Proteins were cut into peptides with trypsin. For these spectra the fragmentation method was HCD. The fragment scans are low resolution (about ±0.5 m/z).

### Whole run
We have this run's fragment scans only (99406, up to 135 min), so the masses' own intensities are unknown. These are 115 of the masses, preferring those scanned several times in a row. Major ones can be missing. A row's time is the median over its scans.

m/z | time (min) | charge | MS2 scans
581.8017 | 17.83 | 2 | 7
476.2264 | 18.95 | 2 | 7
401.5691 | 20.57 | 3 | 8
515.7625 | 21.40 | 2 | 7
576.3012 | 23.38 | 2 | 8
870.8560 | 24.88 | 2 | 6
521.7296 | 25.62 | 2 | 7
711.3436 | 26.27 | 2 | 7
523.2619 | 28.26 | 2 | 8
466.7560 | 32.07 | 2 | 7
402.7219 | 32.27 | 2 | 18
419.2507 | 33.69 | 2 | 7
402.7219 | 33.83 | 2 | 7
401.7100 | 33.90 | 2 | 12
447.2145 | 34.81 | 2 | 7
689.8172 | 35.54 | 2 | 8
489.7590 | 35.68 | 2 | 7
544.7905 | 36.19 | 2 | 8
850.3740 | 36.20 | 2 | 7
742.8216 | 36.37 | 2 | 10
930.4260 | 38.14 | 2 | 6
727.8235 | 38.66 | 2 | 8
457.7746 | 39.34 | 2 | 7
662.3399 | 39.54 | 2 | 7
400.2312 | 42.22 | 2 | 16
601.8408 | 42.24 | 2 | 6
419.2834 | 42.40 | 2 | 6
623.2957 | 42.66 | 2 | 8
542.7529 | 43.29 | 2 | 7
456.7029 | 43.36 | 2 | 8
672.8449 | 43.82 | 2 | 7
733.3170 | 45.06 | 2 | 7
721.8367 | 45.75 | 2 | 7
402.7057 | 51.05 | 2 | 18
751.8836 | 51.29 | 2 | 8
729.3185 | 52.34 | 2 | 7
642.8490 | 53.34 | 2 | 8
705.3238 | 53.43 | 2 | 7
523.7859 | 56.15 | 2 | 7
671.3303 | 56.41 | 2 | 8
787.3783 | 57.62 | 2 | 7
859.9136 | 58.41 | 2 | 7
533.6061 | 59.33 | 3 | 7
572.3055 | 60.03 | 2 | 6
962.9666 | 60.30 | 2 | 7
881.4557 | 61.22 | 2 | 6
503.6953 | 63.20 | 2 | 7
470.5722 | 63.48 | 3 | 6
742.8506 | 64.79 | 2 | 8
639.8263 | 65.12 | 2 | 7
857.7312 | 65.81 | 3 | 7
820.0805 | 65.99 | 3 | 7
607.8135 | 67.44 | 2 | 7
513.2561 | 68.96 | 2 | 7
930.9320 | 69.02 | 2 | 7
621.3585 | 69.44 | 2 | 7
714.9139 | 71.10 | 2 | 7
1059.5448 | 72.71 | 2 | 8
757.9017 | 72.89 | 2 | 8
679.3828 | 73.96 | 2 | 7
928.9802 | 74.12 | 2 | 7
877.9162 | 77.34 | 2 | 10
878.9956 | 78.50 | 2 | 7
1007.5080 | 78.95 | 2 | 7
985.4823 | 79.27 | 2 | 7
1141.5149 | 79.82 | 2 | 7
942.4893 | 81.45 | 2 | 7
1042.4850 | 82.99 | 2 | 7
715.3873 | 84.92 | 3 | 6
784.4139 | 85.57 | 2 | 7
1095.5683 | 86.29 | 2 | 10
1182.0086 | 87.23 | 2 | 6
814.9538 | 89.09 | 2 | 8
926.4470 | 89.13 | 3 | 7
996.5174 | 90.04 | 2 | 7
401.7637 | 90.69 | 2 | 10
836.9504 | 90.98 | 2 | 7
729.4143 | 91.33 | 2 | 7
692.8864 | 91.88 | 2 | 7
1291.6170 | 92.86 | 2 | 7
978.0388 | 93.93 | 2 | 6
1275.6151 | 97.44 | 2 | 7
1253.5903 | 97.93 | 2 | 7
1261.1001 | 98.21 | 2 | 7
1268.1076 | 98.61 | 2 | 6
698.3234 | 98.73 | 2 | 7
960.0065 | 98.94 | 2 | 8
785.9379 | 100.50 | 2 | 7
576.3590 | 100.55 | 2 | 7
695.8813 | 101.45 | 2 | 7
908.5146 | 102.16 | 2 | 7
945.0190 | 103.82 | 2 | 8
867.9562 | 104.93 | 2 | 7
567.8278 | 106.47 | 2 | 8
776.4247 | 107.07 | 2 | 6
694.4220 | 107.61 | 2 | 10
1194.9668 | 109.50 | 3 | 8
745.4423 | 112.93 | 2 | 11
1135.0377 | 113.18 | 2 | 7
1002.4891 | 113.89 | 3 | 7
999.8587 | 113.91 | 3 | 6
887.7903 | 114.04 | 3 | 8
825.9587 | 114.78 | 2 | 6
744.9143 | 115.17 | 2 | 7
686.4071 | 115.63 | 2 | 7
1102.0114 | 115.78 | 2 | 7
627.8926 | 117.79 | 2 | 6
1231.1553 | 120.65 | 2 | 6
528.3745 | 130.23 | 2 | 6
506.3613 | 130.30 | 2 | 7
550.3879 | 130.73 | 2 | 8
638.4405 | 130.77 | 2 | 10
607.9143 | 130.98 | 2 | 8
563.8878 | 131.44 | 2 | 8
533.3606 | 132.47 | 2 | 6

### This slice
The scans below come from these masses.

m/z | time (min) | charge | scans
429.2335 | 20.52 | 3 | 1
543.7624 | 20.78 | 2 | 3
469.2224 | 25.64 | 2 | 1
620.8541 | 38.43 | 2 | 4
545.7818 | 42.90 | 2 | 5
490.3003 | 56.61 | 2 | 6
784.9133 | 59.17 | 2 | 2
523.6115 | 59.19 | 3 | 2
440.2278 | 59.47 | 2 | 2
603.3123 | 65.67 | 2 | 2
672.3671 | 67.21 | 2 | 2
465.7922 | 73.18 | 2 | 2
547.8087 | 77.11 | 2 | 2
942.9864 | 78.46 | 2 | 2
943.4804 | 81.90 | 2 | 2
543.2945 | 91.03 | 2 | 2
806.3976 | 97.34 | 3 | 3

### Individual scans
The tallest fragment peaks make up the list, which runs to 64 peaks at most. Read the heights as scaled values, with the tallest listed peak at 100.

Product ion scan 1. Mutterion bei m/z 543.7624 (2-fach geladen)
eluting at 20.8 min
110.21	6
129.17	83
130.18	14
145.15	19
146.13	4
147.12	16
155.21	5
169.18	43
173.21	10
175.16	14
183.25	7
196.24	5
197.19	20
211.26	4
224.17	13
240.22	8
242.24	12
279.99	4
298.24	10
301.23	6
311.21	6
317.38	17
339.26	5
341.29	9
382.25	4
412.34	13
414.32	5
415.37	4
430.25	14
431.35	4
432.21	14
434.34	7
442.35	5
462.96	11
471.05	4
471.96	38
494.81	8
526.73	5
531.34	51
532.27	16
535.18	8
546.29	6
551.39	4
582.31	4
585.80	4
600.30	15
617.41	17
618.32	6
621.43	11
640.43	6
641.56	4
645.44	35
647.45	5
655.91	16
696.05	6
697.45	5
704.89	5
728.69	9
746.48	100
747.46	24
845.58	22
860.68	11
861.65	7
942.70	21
Labelled peaks: b2 145.15, y1 175.16, b3-H2O 224.17, b3 242.24, b4 341.29, y4 434.34, b5 442.35, y9-H2O++ 462.96, y9++ 471.96, y5 531.34, y5 M+1 532.27, y6 645.44, y7 746.48, y7 M+1 747.46, y8 845.58, y9 942.70
Best match: GSPVTNPGSDR
Estimated confidence: 0.99
Next best: none

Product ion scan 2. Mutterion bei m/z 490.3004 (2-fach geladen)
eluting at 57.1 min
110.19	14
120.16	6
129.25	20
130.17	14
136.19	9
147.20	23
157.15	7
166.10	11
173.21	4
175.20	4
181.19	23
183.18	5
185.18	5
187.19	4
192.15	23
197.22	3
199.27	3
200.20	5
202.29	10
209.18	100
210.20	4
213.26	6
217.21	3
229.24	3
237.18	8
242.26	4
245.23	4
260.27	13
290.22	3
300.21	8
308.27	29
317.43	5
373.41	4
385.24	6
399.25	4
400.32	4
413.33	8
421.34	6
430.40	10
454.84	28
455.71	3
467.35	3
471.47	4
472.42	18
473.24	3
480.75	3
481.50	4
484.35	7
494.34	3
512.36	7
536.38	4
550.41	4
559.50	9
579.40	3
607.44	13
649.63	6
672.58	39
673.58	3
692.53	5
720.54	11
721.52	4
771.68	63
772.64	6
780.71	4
Labelled peaks: imm(H) 110.19, y1-H2O 129.25, y1 147.20, a2 181.19, b2-NH3 192.15, b2 209.18, y2-H2O 242.26, y2 260.27, b3-H2O 290.22, b3 308.27, y3 373.41, y4-NH3 413.33, b4 421.34, y4 430.40, y8++ 454.84, b5 550.41, y5 559.50, a6 579.40, b6 607.44, y6 672.58, y6 M+1 673.58, a7 692.53, b7 720.54, b7 M+1 721.52, y7 771.68, y7 M+1 772.64
Best match: AHVLEGLLK
Estimated confidence: 0.99
Next best: none

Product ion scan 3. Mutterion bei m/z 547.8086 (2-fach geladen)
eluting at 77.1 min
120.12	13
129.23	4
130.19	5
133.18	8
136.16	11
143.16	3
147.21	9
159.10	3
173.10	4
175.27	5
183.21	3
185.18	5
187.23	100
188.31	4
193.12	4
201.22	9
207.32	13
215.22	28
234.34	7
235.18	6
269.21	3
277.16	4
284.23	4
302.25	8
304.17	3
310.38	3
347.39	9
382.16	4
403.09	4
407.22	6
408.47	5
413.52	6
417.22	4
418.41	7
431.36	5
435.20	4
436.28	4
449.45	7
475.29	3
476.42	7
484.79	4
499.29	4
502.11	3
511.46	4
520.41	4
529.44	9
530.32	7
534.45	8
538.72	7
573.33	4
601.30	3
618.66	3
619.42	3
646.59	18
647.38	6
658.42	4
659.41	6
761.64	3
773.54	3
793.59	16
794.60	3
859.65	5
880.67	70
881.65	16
Labelled peaks: imm(F) 120.12, y1-H2O 129.23, y1-NH3 130.19, y1 147.21, a2 187.23, b2 215.22, y2 234.34, b3-H2O 284.23, b3 302.25, y3 347.39, b4-H2O 431.36, b4 449.45, y4 476.42, y5-H2O 529.44, y6 646.59, y7 793.59, y7 M+1 794.60, y8 880.67, y8 M+1 881.65
Best match: TLSFVAELSK
Estimated confidence: 0.99
Next best: none

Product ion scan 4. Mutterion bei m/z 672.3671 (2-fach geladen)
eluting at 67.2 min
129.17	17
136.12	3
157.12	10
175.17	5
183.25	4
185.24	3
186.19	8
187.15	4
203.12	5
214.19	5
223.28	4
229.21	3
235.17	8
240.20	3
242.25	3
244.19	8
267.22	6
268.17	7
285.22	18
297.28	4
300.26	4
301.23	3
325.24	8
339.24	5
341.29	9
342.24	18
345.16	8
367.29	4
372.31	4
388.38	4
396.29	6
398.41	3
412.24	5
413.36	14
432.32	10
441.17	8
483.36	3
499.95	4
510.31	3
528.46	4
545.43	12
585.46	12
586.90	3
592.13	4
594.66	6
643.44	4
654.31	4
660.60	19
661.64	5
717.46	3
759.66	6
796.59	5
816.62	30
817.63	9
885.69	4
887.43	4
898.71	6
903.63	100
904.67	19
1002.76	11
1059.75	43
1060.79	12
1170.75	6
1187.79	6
Labelled peaks: a2 129.17, b2 157.12, y1 175.17, b3-H2O 267.22, b3-NH3 268.17, b3 285.22, b4-NH3 325.24, b4 342.24, y3 345.16, a5 413.36, y4 432.32, b5 441.17, b6-H2O 510.31, y5 545.43, b7 585.46, y12++ 594.66, y6-NH3 643.44, y6 660.60, y6 M+1 661.64, y7 759.66, y8 816.62, y8 M+1 817.63, y9-H2O 885.69, y9 903.63, y9 M+1 904.67, y10 1002.76, y11 1059.75, y11 M+1 1060.79, y12-NH3 1170.75, y12 1187.79
Best match: GVQGVSGVDISGLR
Estimated confidence: 0.99
Next best: none

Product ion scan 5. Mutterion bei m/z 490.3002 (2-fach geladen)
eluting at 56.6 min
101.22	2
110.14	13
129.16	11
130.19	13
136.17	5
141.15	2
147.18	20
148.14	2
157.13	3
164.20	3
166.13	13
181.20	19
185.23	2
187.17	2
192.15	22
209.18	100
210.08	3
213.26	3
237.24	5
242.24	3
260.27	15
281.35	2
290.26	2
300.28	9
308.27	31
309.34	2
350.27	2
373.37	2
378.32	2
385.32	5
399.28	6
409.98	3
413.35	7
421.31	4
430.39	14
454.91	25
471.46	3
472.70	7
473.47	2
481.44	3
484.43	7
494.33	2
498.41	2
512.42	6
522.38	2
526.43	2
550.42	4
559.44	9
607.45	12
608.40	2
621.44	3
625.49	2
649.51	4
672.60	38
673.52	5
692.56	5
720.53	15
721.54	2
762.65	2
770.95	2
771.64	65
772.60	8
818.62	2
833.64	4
The same precursor as scan 2. Shared peaks include scan 2's y1, y2, y3, y4, y5, y6, y7 and y8++.
Labelled peaks: imm(H) 110.14, y1-H2O 129.16, y1-NH3 130.19, y1 147.18, a2 181.20, b2-NH3 192.15, b2 209.18, y2-H2O 242.24, y2 260.27, b3-H2O 290.26, b3 308.27, y3 373.37, y4-NH3 413.35, b4 421.31, y4 430.39, y8++ 454.91, precursor-H2O++ 481.44, b5 550.42, y5 559.44, b6 607.45, b6 M+1 608.40, y6 672.60, y6 M+1 673.52, b7 720.53, b7 M+1 721.54, y7 771.64, y7 M+1 772.60, b8 833.64
Best match: AHVLEGLLK
Estimated confidence: 0.99
Next best: none

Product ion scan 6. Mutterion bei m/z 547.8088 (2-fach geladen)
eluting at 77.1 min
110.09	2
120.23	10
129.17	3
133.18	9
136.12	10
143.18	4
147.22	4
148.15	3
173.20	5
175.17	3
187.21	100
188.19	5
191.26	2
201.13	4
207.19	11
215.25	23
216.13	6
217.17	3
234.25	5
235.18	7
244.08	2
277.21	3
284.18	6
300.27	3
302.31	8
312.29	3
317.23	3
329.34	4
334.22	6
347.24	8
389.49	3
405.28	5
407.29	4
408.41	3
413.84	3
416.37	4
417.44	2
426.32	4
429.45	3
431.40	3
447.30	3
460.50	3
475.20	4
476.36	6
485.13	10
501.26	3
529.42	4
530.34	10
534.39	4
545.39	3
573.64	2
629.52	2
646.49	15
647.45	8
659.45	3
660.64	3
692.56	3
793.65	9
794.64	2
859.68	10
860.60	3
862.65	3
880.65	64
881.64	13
Same precursor as scan 3 and at about the same time. Recurring here: scan 3's b3, y1, y2, y3, y4, y6, y7 and y8.
Labelled peaks: imm(F) 120.23, y1-H2O 129.17, y1 147.22, a2 187.21, b2 215.25, y2 234.25, b3-H2O 284.18, b3 302.31, y3-H2O 329.34, y3 347.24, b4-H2O 431.40, y4 476.36, y5-H2O 529.42, y5-NH3 or b5-H2O 530.34, y6-NH3 629.52, y6 646.49, y6 M+1 647.45, y7 793.65, y7 M+1 794.64, y8-H2O 862.65, y8 880.65, y8 M+1 881.64
Best match: TLSFVAELSK
Estimated confidence: 0.99
Next best: none

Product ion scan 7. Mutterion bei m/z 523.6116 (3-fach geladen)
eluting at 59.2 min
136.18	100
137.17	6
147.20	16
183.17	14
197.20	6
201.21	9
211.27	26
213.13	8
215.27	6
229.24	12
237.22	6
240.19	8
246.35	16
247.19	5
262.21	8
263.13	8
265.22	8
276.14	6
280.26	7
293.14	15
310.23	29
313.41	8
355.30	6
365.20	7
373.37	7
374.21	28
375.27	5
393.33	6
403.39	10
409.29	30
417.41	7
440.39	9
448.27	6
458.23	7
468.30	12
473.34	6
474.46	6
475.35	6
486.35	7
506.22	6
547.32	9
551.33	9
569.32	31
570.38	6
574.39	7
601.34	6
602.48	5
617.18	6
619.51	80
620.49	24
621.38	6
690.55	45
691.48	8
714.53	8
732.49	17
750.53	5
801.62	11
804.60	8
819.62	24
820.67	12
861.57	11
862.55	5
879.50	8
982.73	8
Labelled peaks: imm(Y) 136.18, y1 147.20, y2-NH3 229.24, b2-H2O 240.19, y2 246.35, y5++ 310.23, b3-H2O 355.30, b3 373.37, y3 409.29, b7++ 440.39, b4-H2O 468.30, b4 486.35, b5-H2O 569.32, y5 619.51, y5 M+1 620.49, y6 690.55, y6 M+1 691.48, b6-H2O 732.49, b6 750.53, y7 819.62, y7 M+1 820.67, b7 879.50, y8 982.73
Best match: EKDLTYEAPLYVK
Estimated confidence: 0.99
Next best: none

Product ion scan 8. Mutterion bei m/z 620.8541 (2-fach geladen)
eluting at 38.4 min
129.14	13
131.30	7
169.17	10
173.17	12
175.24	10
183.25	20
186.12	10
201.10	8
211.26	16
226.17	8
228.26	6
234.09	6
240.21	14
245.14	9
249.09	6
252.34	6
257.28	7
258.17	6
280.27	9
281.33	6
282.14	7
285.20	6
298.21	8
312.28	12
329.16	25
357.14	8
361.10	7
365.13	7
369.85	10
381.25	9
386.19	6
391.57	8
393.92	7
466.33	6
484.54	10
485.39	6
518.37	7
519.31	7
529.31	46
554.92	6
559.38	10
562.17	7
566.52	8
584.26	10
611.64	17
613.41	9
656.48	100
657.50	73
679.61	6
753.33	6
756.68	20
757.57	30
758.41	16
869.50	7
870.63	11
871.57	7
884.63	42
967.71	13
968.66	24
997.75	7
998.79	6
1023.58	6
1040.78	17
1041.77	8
Labelled peaks: a2 173.17, y1 175.24, b2-H2O 183.25, b2 201.10, b3-H2O 240.21, y6++ or a4 329.16, b4 357.14, y5 529.31, b6-H2O 566.52, b6 584.26, y6 657.50, y7 756.68, y8 884.63, y10-NH3 1023.58, y10 1040.78, y10 M+1 1041.77
Best match: VTGVQVQPVGTR
Estimated confidence: 0.99
Next best: none

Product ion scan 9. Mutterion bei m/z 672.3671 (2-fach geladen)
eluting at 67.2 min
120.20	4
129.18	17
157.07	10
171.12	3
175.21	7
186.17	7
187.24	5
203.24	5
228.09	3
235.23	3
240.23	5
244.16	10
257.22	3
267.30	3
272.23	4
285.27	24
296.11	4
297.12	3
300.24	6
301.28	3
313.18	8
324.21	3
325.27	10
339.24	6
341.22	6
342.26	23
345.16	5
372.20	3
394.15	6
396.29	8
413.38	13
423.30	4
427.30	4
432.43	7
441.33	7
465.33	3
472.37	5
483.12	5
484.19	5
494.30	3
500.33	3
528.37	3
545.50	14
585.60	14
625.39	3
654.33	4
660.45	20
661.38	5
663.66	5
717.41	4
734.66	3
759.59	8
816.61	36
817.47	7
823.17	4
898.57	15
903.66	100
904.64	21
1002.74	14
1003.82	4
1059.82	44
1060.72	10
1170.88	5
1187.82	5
Same precursor as scan 4 and at about the same time. The peaks in common include scan 4's y5, y6, y7, y8, y9, y10, y11 and y12.
Labelled peaks: a2 129.18, y1 175.21, a3 257.22, b3-H2O 267.30, b3 285.27, b4-NH3 325.27, b4 342.26, a5 413.38, b5-H2O 423.30, y4 432.43, b5 441.33, a6 500.33, b6 528.37, y5 545.50, y12-H2O++ or b7 585.60, y6 660.45, y6 M+1 661.38, precursor-H2O++ 663.66, y7 759.59, y8 816.61, y8 M+1 817.47, y9 903.66, y9 M+1 904.64, y10 1002.74, y10 M+1 1003.82, y11 1059.82, y11 M+1 1060.72, y12 1187.82
Best match: GVQGVSGVDISGLR
Estimated confidence: 0.99
Next best: none

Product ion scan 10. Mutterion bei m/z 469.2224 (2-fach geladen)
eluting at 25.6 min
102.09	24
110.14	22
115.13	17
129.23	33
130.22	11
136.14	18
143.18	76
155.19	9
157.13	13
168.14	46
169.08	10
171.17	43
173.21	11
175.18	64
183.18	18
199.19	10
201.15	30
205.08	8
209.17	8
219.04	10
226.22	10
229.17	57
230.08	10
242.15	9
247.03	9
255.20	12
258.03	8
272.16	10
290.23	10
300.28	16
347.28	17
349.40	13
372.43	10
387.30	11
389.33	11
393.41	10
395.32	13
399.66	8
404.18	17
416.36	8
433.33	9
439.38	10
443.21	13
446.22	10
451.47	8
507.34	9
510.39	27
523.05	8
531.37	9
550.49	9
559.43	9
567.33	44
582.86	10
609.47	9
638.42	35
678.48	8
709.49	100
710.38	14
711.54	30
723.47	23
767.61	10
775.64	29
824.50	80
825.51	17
Labelled peaks: imm(Y) 136.14, y1 175.18, a2 201.15, b2 229.17, a3 or y2-H2O 272.16, y2 290.23, b3 300.28, y3-NH3 387.30, y3 404.18, y4 567.33, y5 638.42, y6 709.49, y6 M+1 710.38, y7 824.50, y7 M+1 825.51
Best match: IDAAYNDR
Estimated confidence: 0.99
Next best: none

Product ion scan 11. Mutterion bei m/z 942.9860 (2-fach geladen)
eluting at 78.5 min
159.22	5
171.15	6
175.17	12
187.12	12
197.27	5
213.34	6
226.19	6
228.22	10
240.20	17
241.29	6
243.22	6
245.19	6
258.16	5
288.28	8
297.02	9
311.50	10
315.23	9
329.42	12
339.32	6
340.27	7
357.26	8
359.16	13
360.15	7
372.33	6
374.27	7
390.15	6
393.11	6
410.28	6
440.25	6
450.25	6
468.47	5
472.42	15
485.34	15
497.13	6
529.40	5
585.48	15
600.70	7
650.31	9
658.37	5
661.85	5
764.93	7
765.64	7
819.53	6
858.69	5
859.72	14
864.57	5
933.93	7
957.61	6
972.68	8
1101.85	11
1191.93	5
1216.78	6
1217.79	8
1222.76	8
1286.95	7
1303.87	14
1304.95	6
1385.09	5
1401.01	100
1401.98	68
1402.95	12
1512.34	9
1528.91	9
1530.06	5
Labelled peaks: b2 171.15, y1 175.17, b3-H2O 240.20, b3 258.16, y2 288.28, a4 329.42, b4-H2O 339.32, b4-NH3 340.27, b4 357.26, y3 359.16, b5-NH3 468.47, y4 472.42, b5 485.34, y5 585.48, y14++ 764.93, y8 858.69, y9 972.68, y10 1101.85, y11 1216.78, y12 1303.87, y12 M+1 1304.95, y13 1401.01, y13 M+1 1401.98, y14 1528.91, y14 M+1 1530.06
Best match: LGSVQPSDENGTDLLAIR
Estimated confidence: 0.99
Next best: none

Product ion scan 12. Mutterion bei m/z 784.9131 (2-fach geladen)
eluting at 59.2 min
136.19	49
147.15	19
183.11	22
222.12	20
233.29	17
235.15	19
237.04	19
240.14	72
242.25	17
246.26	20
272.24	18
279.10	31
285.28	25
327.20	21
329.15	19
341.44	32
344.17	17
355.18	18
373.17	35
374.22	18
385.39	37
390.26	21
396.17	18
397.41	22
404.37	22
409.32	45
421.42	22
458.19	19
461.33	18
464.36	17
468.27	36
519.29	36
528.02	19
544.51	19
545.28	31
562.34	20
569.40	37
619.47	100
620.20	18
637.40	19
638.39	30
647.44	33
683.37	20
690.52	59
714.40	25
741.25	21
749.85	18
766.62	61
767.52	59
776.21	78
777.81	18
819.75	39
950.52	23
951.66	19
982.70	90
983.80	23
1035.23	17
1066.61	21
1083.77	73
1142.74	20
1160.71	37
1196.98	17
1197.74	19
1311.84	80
Same neutral mass as scan 7, in a different charge state and at about the same time. The peaks in common include scan 7's b3, y1, y2, y3, y5, y6, y7 and y8.
Labelled peaks: imm(Y) 136.19, y1 147.15, y2 246.26, b3-H2O 355.18, b3 373.17, y3 409.32, b4-H2O 468.27, b5-H2O 569.40, y5 619.47, y6 690.52, precursor-H2O++ 776.21, y7 819.75, b8 950.52, y8 982.70, y8 M+1 983.80, y9-NH3 1066.61, y9 1083.77, b10-H2O 1142.74, b10 1160.71, y11 1311.84
Best match: EKDLTYEAPLYVK
Estimated confidence: 0.99
Next best: none

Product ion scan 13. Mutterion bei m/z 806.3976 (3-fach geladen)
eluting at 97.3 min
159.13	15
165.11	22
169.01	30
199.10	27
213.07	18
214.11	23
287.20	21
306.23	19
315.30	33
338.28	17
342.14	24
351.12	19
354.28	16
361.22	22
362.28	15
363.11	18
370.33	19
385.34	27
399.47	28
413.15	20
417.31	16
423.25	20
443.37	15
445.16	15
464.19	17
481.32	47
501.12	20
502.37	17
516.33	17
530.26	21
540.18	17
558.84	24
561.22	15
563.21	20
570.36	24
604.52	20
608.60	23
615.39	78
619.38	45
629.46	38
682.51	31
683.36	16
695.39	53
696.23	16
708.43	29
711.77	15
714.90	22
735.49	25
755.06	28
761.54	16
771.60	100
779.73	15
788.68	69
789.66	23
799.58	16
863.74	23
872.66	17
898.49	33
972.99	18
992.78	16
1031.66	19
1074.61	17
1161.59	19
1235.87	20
Labelled peaks: none made
Best match: unidentified

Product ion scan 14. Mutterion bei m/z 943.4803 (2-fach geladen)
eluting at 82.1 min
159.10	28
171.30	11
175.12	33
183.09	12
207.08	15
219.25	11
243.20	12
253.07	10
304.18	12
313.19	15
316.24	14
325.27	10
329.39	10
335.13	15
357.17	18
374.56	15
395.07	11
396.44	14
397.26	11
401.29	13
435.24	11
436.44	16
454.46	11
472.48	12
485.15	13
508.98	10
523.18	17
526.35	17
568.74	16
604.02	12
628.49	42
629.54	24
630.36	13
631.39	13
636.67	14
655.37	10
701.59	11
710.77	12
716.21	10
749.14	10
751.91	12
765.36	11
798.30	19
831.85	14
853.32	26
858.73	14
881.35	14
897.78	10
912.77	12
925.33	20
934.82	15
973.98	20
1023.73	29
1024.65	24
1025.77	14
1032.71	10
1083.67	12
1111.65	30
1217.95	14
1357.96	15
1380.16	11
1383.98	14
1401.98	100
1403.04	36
Compared with scan 11, this peptide measures about 0.99 Da heavier. Recurring here: scan 11's b2, b4, b5, y1 and y4.
Labelled peaks: b2 171.30, y1 175.12, a4 329.39, b4 357.17, y4-H2O 454.46, y4 472.48, b5 485.15, y13++ 701.59, y8 or y16++ 858.73, precursor-H2O++ 934.82, y11 1217.95, y13 1401.98, y13 M+1 1403.04
Best match: LGSVQPSDEN[+0.9840]GTDLLAIR
Estimated confidence: 0.70
Next best: another sequence or form (confidence 0.30)

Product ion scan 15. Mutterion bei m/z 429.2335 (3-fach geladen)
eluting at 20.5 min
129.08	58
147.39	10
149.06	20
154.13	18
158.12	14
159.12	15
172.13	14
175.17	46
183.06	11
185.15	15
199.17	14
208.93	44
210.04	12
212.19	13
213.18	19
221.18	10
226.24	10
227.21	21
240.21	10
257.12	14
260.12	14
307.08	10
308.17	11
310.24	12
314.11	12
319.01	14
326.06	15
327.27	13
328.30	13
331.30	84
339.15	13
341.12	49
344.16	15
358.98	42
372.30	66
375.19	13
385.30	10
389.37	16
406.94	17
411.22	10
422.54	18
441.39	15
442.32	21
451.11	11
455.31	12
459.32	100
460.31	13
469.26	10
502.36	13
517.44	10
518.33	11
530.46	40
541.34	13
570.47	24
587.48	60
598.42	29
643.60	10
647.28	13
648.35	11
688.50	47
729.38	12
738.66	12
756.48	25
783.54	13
Labelled peaks: y1 175.17, b2-NH3 199.17, y3 331.30, b4 372.30, y4-H2O or a5 441.39, y4-NH3 442.32, y4 459.32, y4 M+1 460.31, y5 530.46, y6 587.48, b6 598.42, y7 688.50, b8 756.48
Best match: KSGVPETGAQGVR
Estimated confidence: 0.99
Next best: none

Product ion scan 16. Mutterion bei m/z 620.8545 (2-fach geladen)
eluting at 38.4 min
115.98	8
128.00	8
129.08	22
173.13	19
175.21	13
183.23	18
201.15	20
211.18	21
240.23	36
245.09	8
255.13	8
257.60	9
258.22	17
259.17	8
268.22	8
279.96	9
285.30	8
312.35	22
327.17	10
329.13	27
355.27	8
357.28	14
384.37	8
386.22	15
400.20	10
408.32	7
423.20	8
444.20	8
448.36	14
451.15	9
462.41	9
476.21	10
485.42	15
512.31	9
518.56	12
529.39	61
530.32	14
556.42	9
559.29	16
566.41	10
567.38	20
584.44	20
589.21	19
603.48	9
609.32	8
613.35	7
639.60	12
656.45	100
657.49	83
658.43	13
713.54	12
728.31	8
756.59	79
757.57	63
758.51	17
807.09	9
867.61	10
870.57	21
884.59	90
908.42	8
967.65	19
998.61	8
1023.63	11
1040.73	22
Same precursor as scan 8 and at about the same time. The peaks in common include that scan's b4, b6, y1, y5, y6, y7, y8 and y10.
Labelled peaks: a2 173.13, y1 175.21, b2-H2O 183.23, b2 201.15, b3-H2O 240.23, b3 258.22, b4 357.28, b5 485.42, y5 529.39, y5 M+1 530.32, a6 556.42, b6-H2O 566.41, b6-NH3 567.38, b6 584.44, y6 657.49, y6 M+1 658.43, y7 756.59, y8 884.59, b9 908.42, y10-NH3 1023.63, y10 1040.73
Best match: VTGVQVQPVGTR
Estimated confidence: 0.99
Next best: none

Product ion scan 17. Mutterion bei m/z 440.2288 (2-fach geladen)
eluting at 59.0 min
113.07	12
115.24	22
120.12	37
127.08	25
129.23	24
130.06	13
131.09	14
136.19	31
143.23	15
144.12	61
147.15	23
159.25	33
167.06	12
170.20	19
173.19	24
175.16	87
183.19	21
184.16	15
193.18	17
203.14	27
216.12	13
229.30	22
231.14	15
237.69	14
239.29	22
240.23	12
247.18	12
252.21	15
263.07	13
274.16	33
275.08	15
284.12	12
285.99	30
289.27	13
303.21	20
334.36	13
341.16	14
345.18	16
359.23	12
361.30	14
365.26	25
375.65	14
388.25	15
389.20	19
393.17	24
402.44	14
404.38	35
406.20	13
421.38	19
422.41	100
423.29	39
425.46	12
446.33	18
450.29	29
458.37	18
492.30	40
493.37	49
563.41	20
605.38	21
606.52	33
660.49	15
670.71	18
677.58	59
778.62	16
Labelled peaks: imm(F) 120.12, y1 or a2 175.16, b2 203.14, y2 or b3 274.16, b4 388.25, y3 421.38, y4 492.30, y5 606.52, y6 677.58
Best match: MAANAFVR
Estimated confidence: 0.99
Next best: none

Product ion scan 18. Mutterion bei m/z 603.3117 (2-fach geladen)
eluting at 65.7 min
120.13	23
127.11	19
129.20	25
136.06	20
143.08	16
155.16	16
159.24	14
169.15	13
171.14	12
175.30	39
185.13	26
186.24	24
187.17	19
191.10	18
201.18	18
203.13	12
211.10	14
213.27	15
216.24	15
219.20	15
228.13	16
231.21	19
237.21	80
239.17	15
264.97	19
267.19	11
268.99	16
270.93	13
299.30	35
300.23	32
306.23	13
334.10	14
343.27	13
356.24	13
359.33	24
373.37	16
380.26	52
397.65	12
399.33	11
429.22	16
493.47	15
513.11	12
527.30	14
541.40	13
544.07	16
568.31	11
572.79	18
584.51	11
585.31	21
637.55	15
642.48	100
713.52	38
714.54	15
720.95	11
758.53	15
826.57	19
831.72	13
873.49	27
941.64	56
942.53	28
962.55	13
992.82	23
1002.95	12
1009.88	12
Labelled peaks: imm(Y) 136.06, y1 175.30, a2 237.21, y3 359.33, b3 380.26, b4 493.47, y6 642.48, y7 713.52, y7 M+1 714.54, y8 826.57, y9 941.64, y9 M+1 942.53
Best match: TYDLAPADALR
Estimated confidence: 0.99
Next best: none

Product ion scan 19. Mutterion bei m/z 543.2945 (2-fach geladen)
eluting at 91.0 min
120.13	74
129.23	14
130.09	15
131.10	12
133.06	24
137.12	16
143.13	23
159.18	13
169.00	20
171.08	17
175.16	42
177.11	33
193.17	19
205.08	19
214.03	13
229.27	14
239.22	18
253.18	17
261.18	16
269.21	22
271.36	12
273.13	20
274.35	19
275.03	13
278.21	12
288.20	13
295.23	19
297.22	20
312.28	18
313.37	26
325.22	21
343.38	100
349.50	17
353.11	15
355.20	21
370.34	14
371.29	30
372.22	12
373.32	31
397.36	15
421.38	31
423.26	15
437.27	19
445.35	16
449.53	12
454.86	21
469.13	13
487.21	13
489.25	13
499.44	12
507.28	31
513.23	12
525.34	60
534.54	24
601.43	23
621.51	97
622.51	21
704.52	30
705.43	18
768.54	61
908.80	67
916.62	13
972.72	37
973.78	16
Labelled peaks: imm(F) 120.13, b2 171.08, y1 175.16, y2 274.35, y3 421.38, y5 621.51, y5 M+1 622.51, y6 768.54, y8 972.72, y8 M+1 973.78
Best match: LGFM[+15.9949]SLFVR
Estimated confidence: 0.99
Next best: none

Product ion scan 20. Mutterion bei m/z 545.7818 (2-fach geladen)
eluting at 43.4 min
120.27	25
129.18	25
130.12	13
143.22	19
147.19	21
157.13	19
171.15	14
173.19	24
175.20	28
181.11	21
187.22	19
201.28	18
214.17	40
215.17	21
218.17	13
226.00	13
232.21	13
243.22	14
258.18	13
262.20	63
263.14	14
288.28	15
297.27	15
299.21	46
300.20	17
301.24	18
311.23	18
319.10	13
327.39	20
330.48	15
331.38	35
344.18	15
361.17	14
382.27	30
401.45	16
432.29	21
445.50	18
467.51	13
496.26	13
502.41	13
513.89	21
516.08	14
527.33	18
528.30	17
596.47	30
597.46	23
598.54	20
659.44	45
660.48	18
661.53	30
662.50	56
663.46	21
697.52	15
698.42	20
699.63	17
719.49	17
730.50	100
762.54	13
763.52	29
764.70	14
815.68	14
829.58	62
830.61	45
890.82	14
Labelled peaks: y1-H2O 129.18, y1 147.19, y2 or b2 262.20, y3-H2O 301.24, y3 319.10, y7++ 330.48, b3-NH3 344.18, b3 361.17, b4 or y4 432.29, y7 659.44, y7 M+1 660.48, y8 730.50, y9 829.58
Best match: NM[+15.9949]VAGGILGDK
Estimated confidence: 0.99
Next best: none

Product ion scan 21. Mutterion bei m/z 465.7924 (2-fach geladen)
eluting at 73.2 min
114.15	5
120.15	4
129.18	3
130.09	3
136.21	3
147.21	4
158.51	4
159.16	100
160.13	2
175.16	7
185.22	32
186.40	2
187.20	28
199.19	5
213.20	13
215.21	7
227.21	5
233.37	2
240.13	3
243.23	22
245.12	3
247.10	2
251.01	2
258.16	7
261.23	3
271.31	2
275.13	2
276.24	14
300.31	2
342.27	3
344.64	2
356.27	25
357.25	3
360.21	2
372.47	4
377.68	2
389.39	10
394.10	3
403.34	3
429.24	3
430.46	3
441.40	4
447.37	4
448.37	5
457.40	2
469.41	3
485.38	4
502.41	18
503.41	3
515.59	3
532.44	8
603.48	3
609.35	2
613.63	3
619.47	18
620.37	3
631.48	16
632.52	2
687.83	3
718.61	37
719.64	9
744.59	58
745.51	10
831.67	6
Labelled peaks: imm(F) 120.15, y1 175.16, a2 185.22, b2 213.20, y2-NH3 271.31, y4 532.44, y5 619.47, y5 M+1 620.37, y6 718.61, y6 M+1 719.64, y7 831.67
Best match: VLVSPFLR
Estimated confidence: 0.75
Next best: another sequence or form (confidence 0.25)

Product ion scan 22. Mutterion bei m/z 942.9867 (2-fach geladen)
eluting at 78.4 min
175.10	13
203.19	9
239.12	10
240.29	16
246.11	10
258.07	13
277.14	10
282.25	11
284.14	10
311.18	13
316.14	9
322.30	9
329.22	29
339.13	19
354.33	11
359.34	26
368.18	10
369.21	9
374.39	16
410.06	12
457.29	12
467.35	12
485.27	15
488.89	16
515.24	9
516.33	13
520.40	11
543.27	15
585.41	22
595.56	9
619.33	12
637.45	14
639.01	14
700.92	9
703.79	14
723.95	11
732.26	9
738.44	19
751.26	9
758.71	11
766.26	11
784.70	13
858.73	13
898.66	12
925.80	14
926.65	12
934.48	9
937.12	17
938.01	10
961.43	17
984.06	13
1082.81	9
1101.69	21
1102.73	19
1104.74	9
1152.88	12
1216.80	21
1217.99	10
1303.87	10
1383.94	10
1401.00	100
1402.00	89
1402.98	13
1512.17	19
The same precursor as scan 11 and at about the same time. Shared peaks include scan 11's y1, y3, y5, y8, y10, y11, y12 and y13.
Labelled peaks: y1 175.10, b3-H2O 240.29, b3 258.07, a4 329.22, y3 359.34, a5 457.29, b5-H2O 467.35, b5 485.27, y5 585.41, y13++ 700.92, b8 or y7-NH3 784.70, y8 858.73, y10 1101.69, y11 1216.80, y11 M+1 1217.99, y12 1303.87, y13 1401.00, y13 M+1 1402.00
Best match: LGSVQPSDENGTDLLAIR
Estimated confidence: 0.99
Next best: none

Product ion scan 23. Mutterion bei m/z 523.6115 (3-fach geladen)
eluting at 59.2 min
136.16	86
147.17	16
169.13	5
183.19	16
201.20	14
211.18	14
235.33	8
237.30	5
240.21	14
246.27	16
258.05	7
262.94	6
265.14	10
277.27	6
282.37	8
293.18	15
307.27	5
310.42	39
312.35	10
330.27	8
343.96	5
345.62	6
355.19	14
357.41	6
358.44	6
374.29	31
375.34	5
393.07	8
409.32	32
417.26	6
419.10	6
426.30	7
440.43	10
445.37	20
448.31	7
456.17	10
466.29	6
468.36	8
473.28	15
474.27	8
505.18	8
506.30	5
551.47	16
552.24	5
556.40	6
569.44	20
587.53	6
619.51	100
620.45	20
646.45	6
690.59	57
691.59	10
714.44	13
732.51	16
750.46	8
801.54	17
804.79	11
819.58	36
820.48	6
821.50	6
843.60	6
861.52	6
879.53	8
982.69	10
The same precursor as scan 7 and at about the same time. The peaks in common include scan 7's y1, y2, y3, y5, y5++, y6, y7 and y8.
Labelled peaks: imm(Y) 136.16, y1 147.17, b2-H2O 240.21, y2 246.27, y5++ 310.42, b3-H2O 355.19, y3 409.32, b7++ 440.43, b4-H2O 468.36, b5-H2O 569.44, b5 587.53, y5 619.51, y5 M+1 620.45, y6 690.59, y6 M+1 691.59, b6 750.46, y7-H2O 801.54, y7 819.58, y7 M+1 820.48, b7-H2O 861.52, b7 879.53, y8 982.69
Best match: EKDLTYEAPLYVK
Estimated confidence: 0.99
Next best: none

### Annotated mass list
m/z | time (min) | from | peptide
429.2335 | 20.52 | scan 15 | KSGVPETGAQGVR
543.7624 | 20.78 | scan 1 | GSPVTNPGSDR
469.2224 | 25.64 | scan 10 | IDAAYNDR
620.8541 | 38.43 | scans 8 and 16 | VTGVQVQPVGTR
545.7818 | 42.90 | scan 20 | NM[+15.9949]VAGGILGDK
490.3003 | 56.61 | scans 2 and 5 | AHVLEGLLK
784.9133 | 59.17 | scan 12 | EKDLTYEAPLYVK
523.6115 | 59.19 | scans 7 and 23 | EKDLTYEAPLYVK
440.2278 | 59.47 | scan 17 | MAANAFVR
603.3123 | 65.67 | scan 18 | TYDLAPADALR
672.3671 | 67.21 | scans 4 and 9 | GVQGVSGVDISGLR
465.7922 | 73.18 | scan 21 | VLVSPFLR (uncertain)
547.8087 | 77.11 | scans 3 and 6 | TLSFVAELSK
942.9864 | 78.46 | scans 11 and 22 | LGSVQPSDENGTDLLAIR
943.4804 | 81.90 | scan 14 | LGSVQPSDEN[+0.9840]GTDLLAIR (uncertain)
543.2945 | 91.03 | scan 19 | LGFM[+15.9949]SLFVR
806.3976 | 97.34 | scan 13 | no label